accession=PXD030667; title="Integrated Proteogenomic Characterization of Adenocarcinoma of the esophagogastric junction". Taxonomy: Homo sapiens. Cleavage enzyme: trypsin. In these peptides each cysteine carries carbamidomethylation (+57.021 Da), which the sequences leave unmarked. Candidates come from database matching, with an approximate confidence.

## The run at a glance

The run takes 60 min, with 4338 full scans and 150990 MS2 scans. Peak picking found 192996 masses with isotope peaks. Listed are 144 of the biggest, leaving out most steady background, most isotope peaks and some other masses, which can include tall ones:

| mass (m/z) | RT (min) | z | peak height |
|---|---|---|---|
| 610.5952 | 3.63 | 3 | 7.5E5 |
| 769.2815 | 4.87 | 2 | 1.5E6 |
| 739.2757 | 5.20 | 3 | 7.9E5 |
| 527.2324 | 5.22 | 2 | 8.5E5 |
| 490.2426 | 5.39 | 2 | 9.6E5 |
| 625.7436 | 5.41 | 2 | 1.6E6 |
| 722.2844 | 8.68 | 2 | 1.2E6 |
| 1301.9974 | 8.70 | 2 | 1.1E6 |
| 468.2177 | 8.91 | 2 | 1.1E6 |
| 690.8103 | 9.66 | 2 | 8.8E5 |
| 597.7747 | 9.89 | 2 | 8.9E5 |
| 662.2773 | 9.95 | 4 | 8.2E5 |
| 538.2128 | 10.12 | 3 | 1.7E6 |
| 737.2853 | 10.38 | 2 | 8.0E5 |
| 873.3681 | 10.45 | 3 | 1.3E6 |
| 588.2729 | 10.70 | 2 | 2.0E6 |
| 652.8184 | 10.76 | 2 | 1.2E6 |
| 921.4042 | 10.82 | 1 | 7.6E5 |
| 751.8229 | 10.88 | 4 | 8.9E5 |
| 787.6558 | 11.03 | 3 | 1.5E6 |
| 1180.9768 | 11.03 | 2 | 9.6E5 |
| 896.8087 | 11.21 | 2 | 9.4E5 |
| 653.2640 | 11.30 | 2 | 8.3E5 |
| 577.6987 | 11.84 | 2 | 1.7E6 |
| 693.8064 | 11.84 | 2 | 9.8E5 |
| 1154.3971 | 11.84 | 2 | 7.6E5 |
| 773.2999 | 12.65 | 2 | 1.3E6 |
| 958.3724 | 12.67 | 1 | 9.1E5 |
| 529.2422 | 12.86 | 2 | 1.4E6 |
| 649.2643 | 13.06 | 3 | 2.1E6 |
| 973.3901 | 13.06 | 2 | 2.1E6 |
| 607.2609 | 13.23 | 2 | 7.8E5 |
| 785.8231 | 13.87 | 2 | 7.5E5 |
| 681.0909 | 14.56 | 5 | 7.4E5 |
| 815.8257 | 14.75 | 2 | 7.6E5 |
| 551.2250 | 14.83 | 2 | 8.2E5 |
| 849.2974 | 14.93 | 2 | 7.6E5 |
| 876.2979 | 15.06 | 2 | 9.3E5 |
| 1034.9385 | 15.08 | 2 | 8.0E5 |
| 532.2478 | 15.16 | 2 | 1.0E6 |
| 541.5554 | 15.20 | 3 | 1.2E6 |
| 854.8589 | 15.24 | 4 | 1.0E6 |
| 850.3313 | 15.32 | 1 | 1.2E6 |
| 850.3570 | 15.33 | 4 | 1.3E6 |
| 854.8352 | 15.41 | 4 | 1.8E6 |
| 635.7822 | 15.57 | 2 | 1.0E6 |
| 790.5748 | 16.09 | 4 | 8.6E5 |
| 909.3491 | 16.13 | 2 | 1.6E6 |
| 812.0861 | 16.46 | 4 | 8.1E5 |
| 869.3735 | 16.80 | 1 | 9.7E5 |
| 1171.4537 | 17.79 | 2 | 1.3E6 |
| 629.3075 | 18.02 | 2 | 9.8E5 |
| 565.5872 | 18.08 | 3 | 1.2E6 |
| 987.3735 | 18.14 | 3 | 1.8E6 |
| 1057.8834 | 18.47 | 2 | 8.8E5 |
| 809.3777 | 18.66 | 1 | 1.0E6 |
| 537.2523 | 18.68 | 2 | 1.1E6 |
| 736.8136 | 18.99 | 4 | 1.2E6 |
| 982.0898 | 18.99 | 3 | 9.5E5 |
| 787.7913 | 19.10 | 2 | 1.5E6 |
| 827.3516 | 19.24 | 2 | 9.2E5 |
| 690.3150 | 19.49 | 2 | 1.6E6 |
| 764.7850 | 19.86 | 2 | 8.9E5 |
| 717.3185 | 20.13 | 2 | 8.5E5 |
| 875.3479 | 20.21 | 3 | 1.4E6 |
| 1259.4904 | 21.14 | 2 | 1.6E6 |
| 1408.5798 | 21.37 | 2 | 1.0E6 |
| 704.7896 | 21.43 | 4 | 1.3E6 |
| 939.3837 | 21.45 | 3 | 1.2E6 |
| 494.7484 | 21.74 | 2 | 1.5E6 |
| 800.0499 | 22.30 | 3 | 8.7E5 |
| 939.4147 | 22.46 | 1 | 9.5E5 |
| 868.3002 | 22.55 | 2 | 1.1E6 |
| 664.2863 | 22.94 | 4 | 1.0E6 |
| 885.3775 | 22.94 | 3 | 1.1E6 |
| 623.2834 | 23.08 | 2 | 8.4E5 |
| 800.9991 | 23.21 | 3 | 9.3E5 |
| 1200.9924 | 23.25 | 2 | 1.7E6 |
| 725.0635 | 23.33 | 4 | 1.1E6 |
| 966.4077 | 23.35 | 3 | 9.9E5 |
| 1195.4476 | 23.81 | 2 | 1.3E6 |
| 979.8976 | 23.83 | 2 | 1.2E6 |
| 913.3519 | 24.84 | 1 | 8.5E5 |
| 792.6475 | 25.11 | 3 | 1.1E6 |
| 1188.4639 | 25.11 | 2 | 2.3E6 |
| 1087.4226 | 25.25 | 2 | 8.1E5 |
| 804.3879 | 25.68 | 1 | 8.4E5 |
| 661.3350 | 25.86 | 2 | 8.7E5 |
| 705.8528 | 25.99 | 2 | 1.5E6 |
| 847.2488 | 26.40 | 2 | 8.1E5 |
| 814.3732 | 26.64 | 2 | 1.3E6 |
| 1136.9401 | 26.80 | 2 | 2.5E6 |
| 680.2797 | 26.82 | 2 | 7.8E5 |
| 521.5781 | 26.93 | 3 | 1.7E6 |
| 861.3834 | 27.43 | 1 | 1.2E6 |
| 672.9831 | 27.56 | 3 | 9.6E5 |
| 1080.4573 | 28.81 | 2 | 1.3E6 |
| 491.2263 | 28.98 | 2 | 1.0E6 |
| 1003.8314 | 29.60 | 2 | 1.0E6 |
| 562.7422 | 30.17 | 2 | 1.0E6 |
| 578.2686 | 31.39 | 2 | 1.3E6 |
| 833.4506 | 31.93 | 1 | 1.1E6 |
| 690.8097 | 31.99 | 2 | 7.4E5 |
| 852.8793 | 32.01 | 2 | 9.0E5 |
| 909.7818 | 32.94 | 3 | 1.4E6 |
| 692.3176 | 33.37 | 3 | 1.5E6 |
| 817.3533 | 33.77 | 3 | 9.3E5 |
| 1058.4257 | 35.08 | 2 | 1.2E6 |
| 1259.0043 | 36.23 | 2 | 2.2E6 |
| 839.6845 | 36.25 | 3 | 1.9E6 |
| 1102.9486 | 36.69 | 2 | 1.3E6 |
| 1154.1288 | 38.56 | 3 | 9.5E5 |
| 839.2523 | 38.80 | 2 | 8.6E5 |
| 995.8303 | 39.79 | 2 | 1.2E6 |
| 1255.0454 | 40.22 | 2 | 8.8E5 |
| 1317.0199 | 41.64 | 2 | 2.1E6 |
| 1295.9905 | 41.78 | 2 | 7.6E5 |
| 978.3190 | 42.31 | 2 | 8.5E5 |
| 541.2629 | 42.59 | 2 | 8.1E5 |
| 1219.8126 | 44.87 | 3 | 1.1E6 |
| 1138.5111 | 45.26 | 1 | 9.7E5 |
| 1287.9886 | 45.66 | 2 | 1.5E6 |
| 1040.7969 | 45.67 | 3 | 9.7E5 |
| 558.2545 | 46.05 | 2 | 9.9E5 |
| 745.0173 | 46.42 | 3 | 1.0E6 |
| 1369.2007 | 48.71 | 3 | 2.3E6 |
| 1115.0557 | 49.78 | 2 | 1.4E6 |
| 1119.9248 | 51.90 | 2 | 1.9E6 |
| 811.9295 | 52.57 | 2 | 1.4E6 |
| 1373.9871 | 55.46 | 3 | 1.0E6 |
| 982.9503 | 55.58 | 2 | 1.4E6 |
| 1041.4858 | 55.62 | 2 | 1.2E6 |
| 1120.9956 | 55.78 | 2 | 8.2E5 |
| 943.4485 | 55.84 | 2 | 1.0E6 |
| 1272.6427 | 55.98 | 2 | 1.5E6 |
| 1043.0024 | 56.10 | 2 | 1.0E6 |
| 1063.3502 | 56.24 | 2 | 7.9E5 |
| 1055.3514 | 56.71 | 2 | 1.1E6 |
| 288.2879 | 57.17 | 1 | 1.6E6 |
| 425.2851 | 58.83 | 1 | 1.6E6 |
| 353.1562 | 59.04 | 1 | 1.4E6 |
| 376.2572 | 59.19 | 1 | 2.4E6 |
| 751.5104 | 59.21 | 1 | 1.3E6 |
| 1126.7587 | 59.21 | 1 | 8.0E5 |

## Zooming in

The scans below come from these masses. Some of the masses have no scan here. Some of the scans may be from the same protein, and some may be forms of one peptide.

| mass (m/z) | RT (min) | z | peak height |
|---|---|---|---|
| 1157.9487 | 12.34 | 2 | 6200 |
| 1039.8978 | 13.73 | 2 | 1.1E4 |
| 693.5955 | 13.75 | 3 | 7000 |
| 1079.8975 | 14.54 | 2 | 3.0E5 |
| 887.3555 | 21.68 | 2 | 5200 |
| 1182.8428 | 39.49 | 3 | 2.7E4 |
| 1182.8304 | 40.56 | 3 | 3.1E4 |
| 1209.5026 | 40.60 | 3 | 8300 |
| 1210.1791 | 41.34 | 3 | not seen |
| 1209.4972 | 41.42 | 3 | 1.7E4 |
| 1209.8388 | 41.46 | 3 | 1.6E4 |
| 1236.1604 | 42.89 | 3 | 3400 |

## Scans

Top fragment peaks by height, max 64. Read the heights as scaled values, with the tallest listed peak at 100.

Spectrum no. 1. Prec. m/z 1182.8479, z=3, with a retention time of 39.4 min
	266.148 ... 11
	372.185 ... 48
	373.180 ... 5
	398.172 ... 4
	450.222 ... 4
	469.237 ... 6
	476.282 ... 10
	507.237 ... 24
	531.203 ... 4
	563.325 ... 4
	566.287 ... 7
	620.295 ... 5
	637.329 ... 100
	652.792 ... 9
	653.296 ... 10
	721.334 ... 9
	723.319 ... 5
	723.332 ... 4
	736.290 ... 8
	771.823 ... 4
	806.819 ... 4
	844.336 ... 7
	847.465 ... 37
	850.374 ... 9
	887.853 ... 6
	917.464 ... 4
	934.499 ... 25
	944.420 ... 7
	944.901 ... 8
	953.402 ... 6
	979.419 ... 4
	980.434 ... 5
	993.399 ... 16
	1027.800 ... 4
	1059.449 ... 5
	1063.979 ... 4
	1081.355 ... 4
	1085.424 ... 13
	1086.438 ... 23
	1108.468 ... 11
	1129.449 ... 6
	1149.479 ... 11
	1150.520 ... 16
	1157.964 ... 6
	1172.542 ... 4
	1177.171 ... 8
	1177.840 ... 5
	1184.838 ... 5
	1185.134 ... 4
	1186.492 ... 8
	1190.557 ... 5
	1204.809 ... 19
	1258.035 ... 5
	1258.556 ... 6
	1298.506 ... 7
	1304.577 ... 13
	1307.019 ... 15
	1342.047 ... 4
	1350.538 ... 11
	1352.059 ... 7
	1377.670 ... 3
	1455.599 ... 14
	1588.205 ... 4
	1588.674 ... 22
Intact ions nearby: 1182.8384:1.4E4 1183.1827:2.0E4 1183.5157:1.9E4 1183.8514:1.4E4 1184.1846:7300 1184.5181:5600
Marked peaks: y4 (450.222), y5 (507.237), y7 (721.334), y8 (850.374), y9 (979.419), y10 (1108.468), y12 (1304.577), y12(2+) (652.792), y13(2+) (736.290), y14(2+) (771.823), y19(2+) (993.399), y21(2+) (1085.424), y26(2+) (1307.019), y27(2+) (1350.538), y29(2+) (1455.599), y32(2+) (1588.205), b4 (372.185), b5 (469.237), b6 (566.287), b7 (637.329), b9 (847.465), b10 (934.499), b15 (1377.670), y15-NH3(2+) (806.819), y16-H3PO4 (1588.674), y19-H3PO4(2+) (944.420), y26-H3PO4(2+) (1258.035), y26-NH3(2+) (1298.506), y27-NH3(2+) (1342.047), b7-NH3 (620.295), b10-NH3 (917.464), parent-NH3(3+) (1177.171), internal-PPA (266.148), internal-PPAPL (476.282), y12(2+) 13C (653.296)
Suggested sequence: ATAQPPAPLSPDSGSPSPDSGSAS[Phospho]PVEEEDVGSSEK (fairly high); else ATAQPPAPLSPDSGSPSPDSGS[Phospho]ASPVEEEDVGSSEK (very low)
The site of the modification is ambiguous.
Protein: Tripartite motif-containing protein 16 (TRIM16, O95361)

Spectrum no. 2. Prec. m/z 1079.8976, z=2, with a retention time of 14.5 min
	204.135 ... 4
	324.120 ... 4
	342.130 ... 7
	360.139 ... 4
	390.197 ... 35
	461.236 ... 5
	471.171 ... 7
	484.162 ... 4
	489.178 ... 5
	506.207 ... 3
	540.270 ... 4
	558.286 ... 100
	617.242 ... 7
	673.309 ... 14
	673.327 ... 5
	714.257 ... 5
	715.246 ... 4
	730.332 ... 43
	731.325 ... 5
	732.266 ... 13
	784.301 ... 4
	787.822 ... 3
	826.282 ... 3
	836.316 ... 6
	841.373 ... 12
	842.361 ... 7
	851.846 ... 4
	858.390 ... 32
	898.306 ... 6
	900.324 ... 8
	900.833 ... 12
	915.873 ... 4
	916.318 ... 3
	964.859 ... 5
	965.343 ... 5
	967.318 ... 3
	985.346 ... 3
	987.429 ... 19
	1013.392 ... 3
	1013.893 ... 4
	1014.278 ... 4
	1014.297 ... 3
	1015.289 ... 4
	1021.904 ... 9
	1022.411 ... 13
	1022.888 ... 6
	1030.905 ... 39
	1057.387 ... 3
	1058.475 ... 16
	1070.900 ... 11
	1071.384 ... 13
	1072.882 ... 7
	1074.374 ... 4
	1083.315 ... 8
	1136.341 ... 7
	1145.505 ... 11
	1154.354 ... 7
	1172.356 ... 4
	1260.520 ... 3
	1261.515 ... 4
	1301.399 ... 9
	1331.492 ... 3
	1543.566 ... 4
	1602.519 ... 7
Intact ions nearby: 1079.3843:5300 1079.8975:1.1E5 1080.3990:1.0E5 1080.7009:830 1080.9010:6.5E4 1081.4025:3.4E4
Marked peaks: y2 (204.135), y4 (390.197), y5 (461.236), y6 (558.286), y7 (673.309), y8 (730.332), y9 (858.390), y10 (987.429), y11 (1058.475), y12 (1145.505), y13 (1260.520), y14(2+) (714.257), y17(2+) (900.324), y18(2+) (964.859), b3 (360.139), b4 (489.178), b5 (617.242), b6 (732.266), b8 (1014.297), b10 (1172.356), b11 (1301.399), y6-H2O (540.270), y9-NH3 (841.373), y18-H3PO4(2+) (915.873), b3-H2O (342.130), b4-H2O (471.171), b6-NH3 (715.246), b8-H3PO4 (916.318), b9-H2O (1083.315), b10-H3PO4 (1074.374), b10-H2O (1154.354), b12-H3PO4 (1331.492), parent-H3PO4(2+) (1030.905), parent-H2O(2+) (1070.900), parent-NH3(2+) (1071.384), y17(2+) 13C (900.833), y13 13C (1261.515)
Suggested sequence: ETEEQDS[Phospho]DSAEQGDPAGEGK (high)
Protein: Tripartite motif-containing protein 16 (TRIM16, O95361)

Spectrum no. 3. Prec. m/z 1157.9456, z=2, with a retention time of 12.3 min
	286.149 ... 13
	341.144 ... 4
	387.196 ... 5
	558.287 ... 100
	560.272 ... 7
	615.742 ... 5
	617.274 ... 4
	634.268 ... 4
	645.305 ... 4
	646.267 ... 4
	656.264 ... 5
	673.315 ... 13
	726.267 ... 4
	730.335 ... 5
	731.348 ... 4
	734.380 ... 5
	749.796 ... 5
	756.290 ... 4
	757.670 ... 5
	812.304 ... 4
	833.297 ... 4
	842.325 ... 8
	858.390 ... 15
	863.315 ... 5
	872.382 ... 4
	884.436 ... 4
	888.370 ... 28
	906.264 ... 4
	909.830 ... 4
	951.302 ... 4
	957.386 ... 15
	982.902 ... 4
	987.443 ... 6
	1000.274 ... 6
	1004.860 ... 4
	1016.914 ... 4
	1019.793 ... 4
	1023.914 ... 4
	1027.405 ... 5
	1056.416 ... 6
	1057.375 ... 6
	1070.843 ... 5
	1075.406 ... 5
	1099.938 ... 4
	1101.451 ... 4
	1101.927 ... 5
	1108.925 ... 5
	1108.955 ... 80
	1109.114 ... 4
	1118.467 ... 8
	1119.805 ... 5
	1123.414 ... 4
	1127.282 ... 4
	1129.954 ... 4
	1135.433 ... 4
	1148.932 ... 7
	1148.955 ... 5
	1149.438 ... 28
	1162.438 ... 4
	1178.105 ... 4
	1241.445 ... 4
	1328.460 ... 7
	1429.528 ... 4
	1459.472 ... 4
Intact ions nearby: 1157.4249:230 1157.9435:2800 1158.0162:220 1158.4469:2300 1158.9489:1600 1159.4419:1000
Relative to scan 2, the neutral mass is about 156.10 Da heavier. Recurring here: that scan's y6, y7, y8, y9 and y10. Moved by the same mass: that scan's b6 to 888.370 (b7 here), b10 to 1328.460 (b11 here).
Marked peaks: y6 (558.287), y7 (673.315), y8 (730.335), y9 (858.390), y10 (987.443), b2 (286.149), b3 (387.196), b7 (888.370), b11 (1328.460), b8-H3PO4 (957.386), b11-H3PO4(2+) (615.742), parent-H3PO4(2+) (1108.955), parent-H2O(2+) (1148.955), parent-NH3(2+) (1149.438), internal-GDPA (341.144)
Suggested sequence: RETEEQDS[Phospho]DSAEQGDPAGEGK (medium); else RETEEQDSDS[Phospho]AEQGDPAGEGK (very low)
The site of the modification is ambiguous.
Protein: Tripartite motif-containing protein 16 (TRIM16, O95361)

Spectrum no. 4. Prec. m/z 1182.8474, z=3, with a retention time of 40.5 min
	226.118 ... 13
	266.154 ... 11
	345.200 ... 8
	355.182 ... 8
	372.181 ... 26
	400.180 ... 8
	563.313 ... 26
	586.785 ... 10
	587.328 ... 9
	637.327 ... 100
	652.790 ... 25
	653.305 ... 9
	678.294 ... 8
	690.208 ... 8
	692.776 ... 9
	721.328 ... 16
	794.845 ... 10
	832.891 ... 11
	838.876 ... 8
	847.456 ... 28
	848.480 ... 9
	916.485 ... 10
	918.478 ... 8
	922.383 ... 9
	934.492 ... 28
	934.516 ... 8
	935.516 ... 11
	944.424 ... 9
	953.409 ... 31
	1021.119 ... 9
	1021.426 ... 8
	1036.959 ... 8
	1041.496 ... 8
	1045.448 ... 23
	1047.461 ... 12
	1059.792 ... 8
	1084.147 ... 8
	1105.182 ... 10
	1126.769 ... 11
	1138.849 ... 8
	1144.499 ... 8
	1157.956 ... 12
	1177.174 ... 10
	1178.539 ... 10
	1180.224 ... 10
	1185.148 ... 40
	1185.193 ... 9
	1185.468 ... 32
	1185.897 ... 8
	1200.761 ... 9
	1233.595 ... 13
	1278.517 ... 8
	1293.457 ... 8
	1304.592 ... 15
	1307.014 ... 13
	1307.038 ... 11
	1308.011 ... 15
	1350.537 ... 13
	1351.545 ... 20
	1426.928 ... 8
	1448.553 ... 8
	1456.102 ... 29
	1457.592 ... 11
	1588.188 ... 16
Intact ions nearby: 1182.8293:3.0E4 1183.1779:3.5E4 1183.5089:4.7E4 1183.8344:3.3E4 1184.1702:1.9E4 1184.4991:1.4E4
Same precursor as scan 1. A modification may sit on another residue here, which would move the fragments between the two sites. Shared peaks include that scan's b9, b10, y7, y12, y12(2+), y26(2+), y27(2+) and y32(2+).
Marked peaks: y7 (721.328), y12 (1304.592), y12(2+) (652.790), y19(2+) (953.409), y21(2+) (1045.448), y26(2+) (1307.014), y27(2+) (1350.537), y32(2+) (1588.188), b4 (372.181), b7 (637.327), b9 (847.456), b10 (934.492), b13 (1233.595), b15 (1457.592), y16-H2O(2+) (794.845), y17-NH3(2+) (838.876), y19-H2O(2+) (944.424), y21-NH3(2+) (1036.959), b3-H2O (226.118), b10-H2O (916.485), parent-NH3(3+) (1177.174), internal-PPAPLS (563.313)
Suggested sequence: ATAQPPAPLSPDSGS[Phospho]PSPDSGSASPVEEEDVGSSEK (medium); else ATAQPPAPLSPDS[Phospho]GSPSPDSGSASPVEEEDVGSSEK (very low)
The site of the modification is ambiguous.
Protein: Tripartite motif-containing protein 16 (TRIM16, O95361)

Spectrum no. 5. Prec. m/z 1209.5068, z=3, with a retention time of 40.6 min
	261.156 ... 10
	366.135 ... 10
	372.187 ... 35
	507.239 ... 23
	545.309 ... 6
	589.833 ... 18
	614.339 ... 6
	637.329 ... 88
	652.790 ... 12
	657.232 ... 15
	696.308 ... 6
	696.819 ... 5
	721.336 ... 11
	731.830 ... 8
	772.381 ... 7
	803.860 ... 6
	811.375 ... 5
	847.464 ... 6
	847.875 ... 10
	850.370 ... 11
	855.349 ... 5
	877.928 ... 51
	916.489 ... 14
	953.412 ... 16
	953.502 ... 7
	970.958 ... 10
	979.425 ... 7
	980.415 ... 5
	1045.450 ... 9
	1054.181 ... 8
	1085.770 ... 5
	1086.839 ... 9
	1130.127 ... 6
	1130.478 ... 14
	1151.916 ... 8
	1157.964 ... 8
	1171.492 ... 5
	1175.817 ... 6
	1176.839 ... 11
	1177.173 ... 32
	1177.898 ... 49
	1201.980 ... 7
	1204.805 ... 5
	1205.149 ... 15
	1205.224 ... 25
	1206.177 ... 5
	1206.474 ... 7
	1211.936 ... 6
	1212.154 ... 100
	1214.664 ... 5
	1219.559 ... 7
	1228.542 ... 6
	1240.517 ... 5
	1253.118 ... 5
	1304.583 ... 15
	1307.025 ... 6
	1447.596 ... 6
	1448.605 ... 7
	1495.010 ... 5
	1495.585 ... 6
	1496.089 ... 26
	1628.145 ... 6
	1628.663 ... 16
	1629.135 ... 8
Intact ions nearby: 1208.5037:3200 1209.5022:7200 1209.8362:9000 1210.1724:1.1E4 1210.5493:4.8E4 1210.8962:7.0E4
Relative to scan 1, this peptide measures about 79.98 Da heavier. Recurring here: that scan's b9, y5, y7, y8, y9, y12, y12(2+) and y26(2+). Shifted by that mass, divided by the ion's charge: scan 1's y29(2+) to 1495.585.
Marked peaks: y5 (507.239), y7 (721.336), y8 (850.370), y9 (979.425), y12 (1304.583), y12(2+) (652.790), y13(2+) (696.308), y14(2+) (731.830), y16(2+) (803.860), y19(2+) (953.412), y21(2+) (1045.450), y26(2+) (1307.025), y29(2+) (1495.585), y32(2+) (1628.145), b4 (372.187), b7 (637.329), b9 (847.464), b10-H3PO4 (916.489), parent-H3PO4(3+) (1176.839), parent-H3PO4(3+) 13C (1177.173)
Suggested sequence: ATAQPPAPLS[Phospho]PDSGS[Phospho]PSPDSGSASPVEEEDVGSSEK (low); else ATAQPPAPLS[Phospho]PDS[Phospho]GSPSPDSGSASPVEEEDVGSSEK (very low); else ATAQPPAPLS[Phospho]PDSGSPS[Phospho]PDSGSASPVEEEDVGSSEK (very low); else ATAQPPAPLSPDS[Phospho]GS[Phospho]PSPDSGSASPVEEEDVGSSEK (very low)
The site of the modification is ambiguous.
Protein: Tripartite motif-containing protein 16 (TRIM16, O95361)

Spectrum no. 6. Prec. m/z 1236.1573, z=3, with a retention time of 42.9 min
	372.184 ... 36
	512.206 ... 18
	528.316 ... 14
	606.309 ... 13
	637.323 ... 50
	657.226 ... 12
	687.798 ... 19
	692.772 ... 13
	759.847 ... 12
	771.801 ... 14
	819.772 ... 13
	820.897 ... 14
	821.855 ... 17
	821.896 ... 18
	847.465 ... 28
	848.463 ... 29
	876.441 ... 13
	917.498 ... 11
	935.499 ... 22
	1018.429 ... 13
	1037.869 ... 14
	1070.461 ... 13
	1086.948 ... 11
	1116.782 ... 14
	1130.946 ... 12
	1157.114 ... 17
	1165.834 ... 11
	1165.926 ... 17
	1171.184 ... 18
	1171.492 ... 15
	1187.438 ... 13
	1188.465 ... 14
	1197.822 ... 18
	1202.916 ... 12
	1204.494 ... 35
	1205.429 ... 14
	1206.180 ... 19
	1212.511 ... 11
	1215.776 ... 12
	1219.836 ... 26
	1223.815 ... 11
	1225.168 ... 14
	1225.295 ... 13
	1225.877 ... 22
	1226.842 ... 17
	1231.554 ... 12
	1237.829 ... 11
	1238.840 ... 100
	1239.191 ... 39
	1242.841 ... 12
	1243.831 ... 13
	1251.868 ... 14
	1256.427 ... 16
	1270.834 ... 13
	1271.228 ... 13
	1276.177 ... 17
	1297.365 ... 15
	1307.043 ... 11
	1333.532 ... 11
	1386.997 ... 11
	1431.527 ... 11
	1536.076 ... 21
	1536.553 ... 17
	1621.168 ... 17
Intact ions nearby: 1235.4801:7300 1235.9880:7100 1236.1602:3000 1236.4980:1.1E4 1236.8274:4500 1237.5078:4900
Marked peaks: none made
Suggested sequence: none found

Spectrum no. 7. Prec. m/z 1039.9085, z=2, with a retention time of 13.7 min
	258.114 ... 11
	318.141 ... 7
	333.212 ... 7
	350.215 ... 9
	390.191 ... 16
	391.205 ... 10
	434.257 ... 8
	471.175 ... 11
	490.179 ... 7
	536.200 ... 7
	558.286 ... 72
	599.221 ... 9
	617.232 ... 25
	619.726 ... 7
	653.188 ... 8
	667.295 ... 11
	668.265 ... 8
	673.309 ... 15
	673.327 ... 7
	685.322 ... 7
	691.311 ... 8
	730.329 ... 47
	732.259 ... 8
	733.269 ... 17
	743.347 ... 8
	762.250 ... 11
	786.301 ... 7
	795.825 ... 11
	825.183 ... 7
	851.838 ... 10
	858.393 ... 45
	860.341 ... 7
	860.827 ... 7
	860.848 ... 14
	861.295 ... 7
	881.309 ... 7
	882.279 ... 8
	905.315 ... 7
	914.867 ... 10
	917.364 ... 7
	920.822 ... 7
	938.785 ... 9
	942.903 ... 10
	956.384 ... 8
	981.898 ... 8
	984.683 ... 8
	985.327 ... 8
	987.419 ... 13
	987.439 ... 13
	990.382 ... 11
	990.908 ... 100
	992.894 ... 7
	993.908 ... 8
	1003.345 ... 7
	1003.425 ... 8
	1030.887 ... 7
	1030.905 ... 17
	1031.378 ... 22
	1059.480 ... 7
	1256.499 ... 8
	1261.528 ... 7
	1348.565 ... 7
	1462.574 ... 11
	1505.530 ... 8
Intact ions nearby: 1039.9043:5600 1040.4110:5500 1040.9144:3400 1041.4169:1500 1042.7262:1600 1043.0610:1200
Against scan 2, the neutral mass is about 79.98 Da lighter. Shared peaks include scan 2's b5, b6, y4, y6, y7, y8, y9 and y10. Shifted by that mass, divided by the ion's charge: that scan's y17(2+) to 860.341.
Marked peaks: y4 (390.191), y6 (558.286), y7 (673.309), y8 (730.329), y9 (858.393), y10 (987.439), y15 (1462.574), y16(2+) (795.825), y17(2+) (860.341), b5 (617.232), b6 (732.259), y17-NH3(2+) (851.838), b4-H2O (471.175), b5-H2O (599.221), b9-H2O (1003.345), parent-H2O(2+) (1030.905), parent-NH3(2+) (1031.378), y17(2+) 13C (860.848)
Suggested sequence: ETEEQDSDSAEQGDPAGEGK (high)
Protein: Tripartite motif-containing protein 16 (TRIM16, O95361)

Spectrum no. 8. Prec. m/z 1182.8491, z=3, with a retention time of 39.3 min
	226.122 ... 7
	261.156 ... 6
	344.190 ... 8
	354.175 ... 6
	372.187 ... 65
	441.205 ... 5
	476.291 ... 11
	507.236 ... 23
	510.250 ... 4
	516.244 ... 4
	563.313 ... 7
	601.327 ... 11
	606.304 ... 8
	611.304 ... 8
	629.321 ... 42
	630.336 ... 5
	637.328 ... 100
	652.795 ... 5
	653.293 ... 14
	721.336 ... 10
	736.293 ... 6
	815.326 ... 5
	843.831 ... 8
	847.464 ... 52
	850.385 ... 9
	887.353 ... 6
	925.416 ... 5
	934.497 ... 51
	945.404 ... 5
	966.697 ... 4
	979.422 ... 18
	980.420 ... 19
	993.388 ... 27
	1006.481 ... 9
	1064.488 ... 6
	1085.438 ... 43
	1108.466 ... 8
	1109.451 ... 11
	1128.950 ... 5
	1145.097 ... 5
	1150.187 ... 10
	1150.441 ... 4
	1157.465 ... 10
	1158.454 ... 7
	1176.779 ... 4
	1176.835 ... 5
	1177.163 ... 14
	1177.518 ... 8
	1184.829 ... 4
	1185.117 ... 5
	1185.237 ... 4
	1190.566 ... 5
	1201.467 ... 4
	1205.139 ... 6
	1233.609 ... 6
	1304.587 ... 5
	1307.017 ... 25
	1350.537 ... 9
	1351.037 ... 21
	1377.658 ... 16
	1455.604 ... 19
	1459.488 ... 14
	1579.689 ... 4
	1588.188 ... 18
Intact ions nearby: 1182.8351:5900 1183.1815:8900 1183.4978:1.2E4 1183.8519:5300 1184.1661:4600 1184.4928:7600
The same precursor as scan 1 and at about the same time. The peaks in common include that scan's y12(2+), y13(2+), y19(2+), y21(2+), y26(2+), y27(2+), y29(2+) and y32(2+).
Marked peaks: y5 (507.236), y6 (606.304), y7 (721.336), y8 (850.385), y9 (979.422), y10 (1108.466), y12 (1304.587), y12(2+) (652.795), y13(2+) (736.293), y15(2+) (815.326), y16(2+) (843.831), y17(2+) (887.353), y19(2+) (993.388), y21(2+) (1085.438), y22(2+) (1128.950), y23(2+) (1157.465), y26(2+) (1307.017), y27(2+) (1350.537), y29(2+) (1455.604), y32(2+) (1588.188), b4 (372.187), b7 (637.328), b9 (847.464), b10 (934.497), b13 (1233.609), b15 (1377.658), b3-H2O (226.122), b4-H2O (354.175), a4 (344.190), parent-H3PO4(3+) (1150.187), parent-H2O(3+) (1176.835), parent-NH3(3+) (1177.163), internal-PPAPLS (563.313), y9 13C (980.420), y27(2+) 13C (1351.037)
Suggested sequence: ATAQPPAPLSPDSGSPSPDSGSAS[Phospho]PVEEEDVGSSEK (fairly high); else ATAQPPAPLSPDSGSPSPDSGS[Phospho]ASPVEEEDVGSSEK (very low)
The site of the modification is ambiguous.
Protein: Tripartite motif-containing protein 16 (TRIM16, O95361)

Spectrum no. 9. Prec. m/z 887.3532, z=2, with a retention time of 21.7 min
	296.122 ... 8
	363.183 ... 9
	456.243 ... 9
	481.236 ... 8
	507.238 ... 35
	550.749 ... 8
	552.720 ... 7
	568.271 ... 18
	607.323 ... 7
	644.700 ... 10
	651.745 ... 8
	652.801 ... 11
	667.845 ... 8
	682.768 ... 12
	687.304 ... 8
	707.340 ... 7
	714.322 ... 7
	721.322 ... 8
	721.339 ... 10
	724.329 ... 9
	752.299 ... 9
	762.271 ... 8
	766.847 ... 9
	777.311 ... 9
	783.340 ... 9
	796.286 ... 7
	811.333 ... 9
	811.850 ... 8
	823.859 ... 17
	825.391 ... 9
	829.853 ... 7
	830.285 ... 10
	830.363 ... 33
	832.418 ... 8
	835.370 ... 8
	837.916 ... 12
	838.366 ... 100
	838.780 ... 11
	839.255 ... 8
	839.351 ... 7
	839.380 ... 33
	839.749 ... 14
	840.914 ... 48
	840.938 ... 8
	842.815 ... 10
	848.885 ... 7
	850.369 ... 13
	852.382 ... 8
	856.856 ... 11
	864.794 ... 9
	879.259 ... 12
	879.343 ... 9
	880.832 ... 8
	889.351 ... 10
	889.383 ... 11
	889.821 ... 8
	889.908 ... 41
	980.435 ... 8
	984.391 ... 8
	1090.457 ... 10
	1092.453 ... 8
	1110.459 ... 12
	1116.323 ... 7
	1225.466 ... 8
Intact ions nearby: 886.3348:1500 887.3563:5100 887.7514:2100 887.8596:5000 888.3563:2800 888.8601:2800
Compared with scan 1, this peptide measures about 1772.83 Da lighter. The peaks in common include scan 1's y5, y7, y8 and y12(2+).
Marked peaks: y3 (363.183), y5 (507.238), y7 (721.339), y8 (850.369), y12(2+) (652.801), y10-H2O (1090.457), y13-H3PO4(2+) (687.304), b7-H3PO4 (568.271), parent-H3PO4(2+) (838.366)
Suggested sequence: SGSAS[Phospho]PVEEEDVGSSEK (medium)
Protein: Tripartite motif-containing protein 16 (TRIM16, O95361), if the peptide is right

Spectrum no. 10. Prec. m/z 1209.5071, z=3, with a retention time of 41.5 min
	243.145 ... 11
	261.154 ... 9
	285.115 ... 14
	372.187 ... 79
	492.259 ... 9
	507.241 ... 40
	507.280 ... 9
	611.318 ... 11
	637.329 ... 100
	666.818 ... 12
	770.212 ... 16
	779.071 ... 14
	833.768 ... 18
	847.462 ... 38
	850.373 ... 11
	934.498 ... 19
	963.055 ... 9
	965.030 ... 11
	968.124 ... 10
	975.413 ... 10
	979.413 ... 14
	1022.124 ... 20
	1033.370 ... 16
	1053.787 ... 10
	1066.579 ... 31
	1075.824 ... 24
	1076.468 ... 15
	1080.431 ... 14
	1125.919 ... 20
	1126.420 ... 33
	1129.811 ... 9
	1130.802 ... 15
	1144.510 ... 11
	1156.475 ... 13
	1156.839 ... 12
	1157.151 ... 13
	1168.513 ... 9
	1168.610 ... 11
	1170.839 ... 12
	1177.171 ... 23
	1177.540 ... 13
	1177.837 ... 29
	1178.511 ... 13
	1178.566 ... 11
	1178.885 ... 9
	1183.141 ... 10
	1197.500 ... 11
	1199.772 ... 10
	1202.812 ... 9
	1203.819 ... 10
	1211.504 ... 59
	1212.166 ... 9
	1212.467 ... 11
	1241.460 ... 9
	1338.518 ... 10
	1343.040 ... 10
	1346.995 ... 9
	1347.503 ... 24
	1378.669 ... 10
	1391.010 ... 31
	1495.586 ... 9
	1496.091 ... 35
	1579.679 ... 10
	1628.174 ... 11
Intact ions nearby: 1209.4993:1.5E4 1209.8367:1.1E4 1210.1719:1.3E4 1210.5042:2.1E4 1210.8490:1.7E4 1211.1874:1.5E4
Marked peaks: y5 (507.241), y8 (850.373), y9 (979.413), y19(2+) (1033.370), y26(2+) (1346.995), y29(2+) (1495.586), y32(2+) (1628.174), b4 (372.187), b7 (637.329), b9 (847.462), b10 (934.498), y26-NH3(2+) (1338.518), parent-NH3(3+) (1203.819), y26(2+) 13C (1347.503)
Suggested sequence: ATAQPPAPLSPDSGSPSPDSGS[Phospho]AS[Phospho]PVEEEDVGSSEK (very low); else ATAQPPAPLSPDSGSPSPDS[Phospho]GSAS[Phospho]PVEEEDVGSSEK (very low); else ATAQPPAPLSPDSGS[Phospho]PSPDSGSAS[Phospho]PVEEEDVGSSEK (very low); else ATAQPPAPLSPDSGSPS[Phospho]PDSGSAS[Phospho]PVEEEDVGSSEK (very low)
The site of the modification is ambiguous.
Protein: Tripartite motif-containing protein 16 (TRIM16, O95361), if the peptide is right

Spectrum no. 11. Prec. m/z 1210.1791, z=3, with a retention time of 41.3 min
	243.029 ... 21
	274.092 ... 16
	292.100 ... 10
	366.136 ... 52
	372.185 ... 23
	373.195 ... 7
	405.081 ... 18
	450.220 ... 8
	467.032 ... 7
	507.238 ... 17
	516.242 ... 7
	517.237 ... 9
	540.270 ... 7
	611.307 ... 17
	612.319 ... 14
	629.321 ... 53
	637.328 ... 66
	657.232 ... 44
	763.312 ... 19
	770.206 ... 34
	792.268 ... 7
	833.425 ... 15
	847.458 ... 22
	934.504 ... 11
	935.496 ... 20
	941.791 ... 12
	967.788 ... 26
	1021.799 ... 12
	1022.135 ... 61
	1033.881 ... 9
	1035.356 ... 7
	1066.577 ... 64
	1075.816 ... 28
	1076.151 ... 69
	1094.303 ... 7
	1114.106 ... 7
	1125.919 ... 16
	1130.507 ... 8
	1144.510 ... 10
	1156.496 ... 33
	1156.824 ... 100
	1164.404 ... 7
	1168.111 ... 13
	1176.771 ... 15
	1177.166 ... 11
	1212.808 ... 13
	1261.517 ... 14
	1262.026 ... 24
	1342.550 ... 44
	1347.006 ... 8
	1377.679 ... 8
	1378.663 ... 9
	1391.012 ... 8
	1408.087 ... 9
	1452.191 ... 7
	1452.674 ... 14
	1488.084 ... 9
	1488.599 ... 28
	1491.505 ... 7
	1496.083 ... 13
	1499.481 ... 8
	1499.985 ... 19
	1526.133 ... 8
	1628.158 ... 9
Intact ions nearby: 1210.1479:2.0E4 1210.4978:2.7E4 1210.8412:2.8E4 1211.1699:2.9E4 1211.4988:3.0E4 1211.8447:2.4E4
Marked peaks: y4 (450.220), y5 (507.238), y26(2+) (1347.006), y32(2+) (1628.158), b4 (372.185), b7 (637.328), b9 (847.458), b10 (934.504), b15 (1377.679), y14-NH3(2+) (763.312)
Suggested sequence: ATAQPPAPLSPDSGSPS[Phospho]PDSGSAS[Phospho]PVEEEDVGSSEK via the M+2 peak (very low); else ATAQPPAPLSPDSGS[Phospho]PSPDSGSAS[Phospho]PVEEEDVGSSEK via the M+2 peak (very low); else ATAQPPAPLSPDSGSPSPDSGS[Phospho]AS[Phospho]PVEEEDVGSSEK via the M+2 peak (very low)
The site of the modification is ambiguous.
Protein: Tripartite motif-containing protein 16 (TRIM16, O95361), if the peptide is right

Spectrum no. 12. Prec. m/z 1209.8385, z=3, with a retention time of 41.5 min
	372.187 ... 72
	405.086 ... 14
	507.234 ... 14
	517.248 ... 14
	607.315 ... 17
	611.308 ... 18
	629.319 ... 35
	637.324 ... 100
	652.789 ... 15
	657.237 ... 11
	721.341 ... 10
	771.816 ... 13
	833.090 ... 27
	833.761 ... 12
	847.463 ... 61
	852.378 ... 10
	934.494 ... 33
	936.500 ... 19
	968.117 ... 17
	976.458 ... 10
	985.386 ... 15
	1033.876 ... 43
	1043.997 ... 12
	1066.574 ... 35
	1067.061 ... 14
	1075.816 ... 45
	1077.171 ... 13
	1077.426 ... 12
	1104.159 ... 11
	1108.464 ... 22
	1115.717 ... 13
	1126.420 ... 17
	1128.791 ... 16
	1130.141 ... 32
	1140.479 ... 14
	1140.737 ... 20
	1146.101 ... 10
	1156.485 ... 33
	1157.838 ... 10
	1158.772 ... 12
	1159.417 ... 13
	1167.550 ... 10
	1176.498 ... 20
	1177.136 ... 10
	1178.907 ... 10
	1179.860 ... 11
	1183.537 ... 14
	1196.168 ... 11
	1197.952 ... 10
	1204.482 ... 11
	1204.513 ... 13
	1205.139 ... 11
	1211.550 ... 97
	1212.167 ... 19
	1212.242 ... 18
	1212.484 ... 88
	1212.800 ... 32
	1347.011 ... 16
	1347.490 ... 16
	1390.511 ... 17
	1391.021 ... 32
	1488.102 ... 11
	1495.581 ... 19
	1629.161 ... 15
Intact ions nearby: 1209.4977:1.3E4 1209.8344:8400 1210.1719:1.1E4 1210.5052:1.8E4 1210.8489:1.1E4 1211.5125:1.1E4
Marked peaks: y5 (507.234), y7 (721.341), y10 (1108.464), y12(2+) (652.789), y14(2+) (771.816), y26(2+) (1347.011), y27(2+) (1390.511), y29(2+) (1495.581), b4 (372.187), b7 (637.324), b9 (847.463), b10 (934.494), y27(2+) 13C (1391.021)
Suggested sequence: ATAQPPAPLSPDSGS[Phospho]PSPDSGSAS[Phospho]PVEEEDVGSSEK via the M+1 peak (very low); else ATAQPPAPLSPDSGSPS[Phospho]PDSGSAS[Phospho]PVEEEDVGSSEK via the M+1 peak (very low); else ATAQPPAPLSPDS[Phospho]GSPSPDSGSAS[Phospho]PVEEEDVGSSEK via the M+1 peak (very low)
The site of the modification is ambiguous.
Protein: Tripartite motif-containing protein 16 (TRIM16, O95361), if the peptide is right

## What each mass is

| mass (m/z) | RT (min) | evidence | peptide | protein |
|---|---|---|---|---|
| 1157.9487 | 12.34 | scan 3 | RETEEQDS[Phospho]DSAEQGDPAGEGK (site uncertain) | TRIM16 |
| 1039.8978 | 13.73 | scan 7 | ETEEQDSDSAEQGDPAGEGK | TRIM16 |
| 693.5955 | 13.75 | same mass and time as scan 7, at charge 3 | ETEEQDSDSAEQGDPAGEGK | TRIM16 |
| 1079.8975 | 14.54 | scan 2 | ETEEQDS[Phospho]DSAEQGDPAGEGK | TRIM16 |
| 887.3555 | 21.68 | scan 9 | SGSAS[Phospho]PVEEEDVGSSEK (uncertain) | TRIM16, if the peptide is right |
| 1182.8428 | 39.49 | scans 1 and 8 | ATAQPPAPLSPDSGSPSPDSGSAS[Phospho]PVEEEDVGSSEK (site uncertain) | TRIM16 |
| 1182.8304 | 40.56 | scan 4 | ATAQPPAPLSPDSGS[Phospho]PSPDSGSASPVEEEDVGSSEK (site uncertain) | TRIM16 |
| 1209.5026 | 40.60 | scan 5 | ATAQPPAPLS[Phospho]PDSGS[Phospho]PSPDSGSASPVEEEDVGSSEK (site uncertain) | TRIM16 |
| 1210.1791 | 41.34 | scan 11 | ATAQPPAPLSPDSGSPS[Phospho]PDSGSAS[Phospho]PVEEEDVGSSEK via the M+2 peak (only a guess) | TRIM16, if the peptide is right |
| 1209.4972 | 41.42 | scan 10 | ATAQPPAPLSPDSGSPSPDSGS[Phospho]AS[Phospho]PVEEEDVGSSEK (only a guess) | TRIM16, if the peptide is right |
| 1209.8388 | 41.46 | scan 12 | ATAQPPAPLSPDSGS[Phospho]PSPDSGSAS[Phospho]PVEEEDVGSSEK via the M+1 peak (only a guess) | TRIM16, if the peptide is right |
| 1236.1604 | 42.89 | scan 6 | unknown | - |

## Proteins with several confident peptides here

- Scans 1, 2, 3, 4, 5, 7 and 8: 3 peptides of Tripartite motif-containing protein 16 (TRIM16, O95361). These scans cover residues 15-50 and 53-73 of its 564 residues. Scans 9, 10, 11 and 12 may belong here too.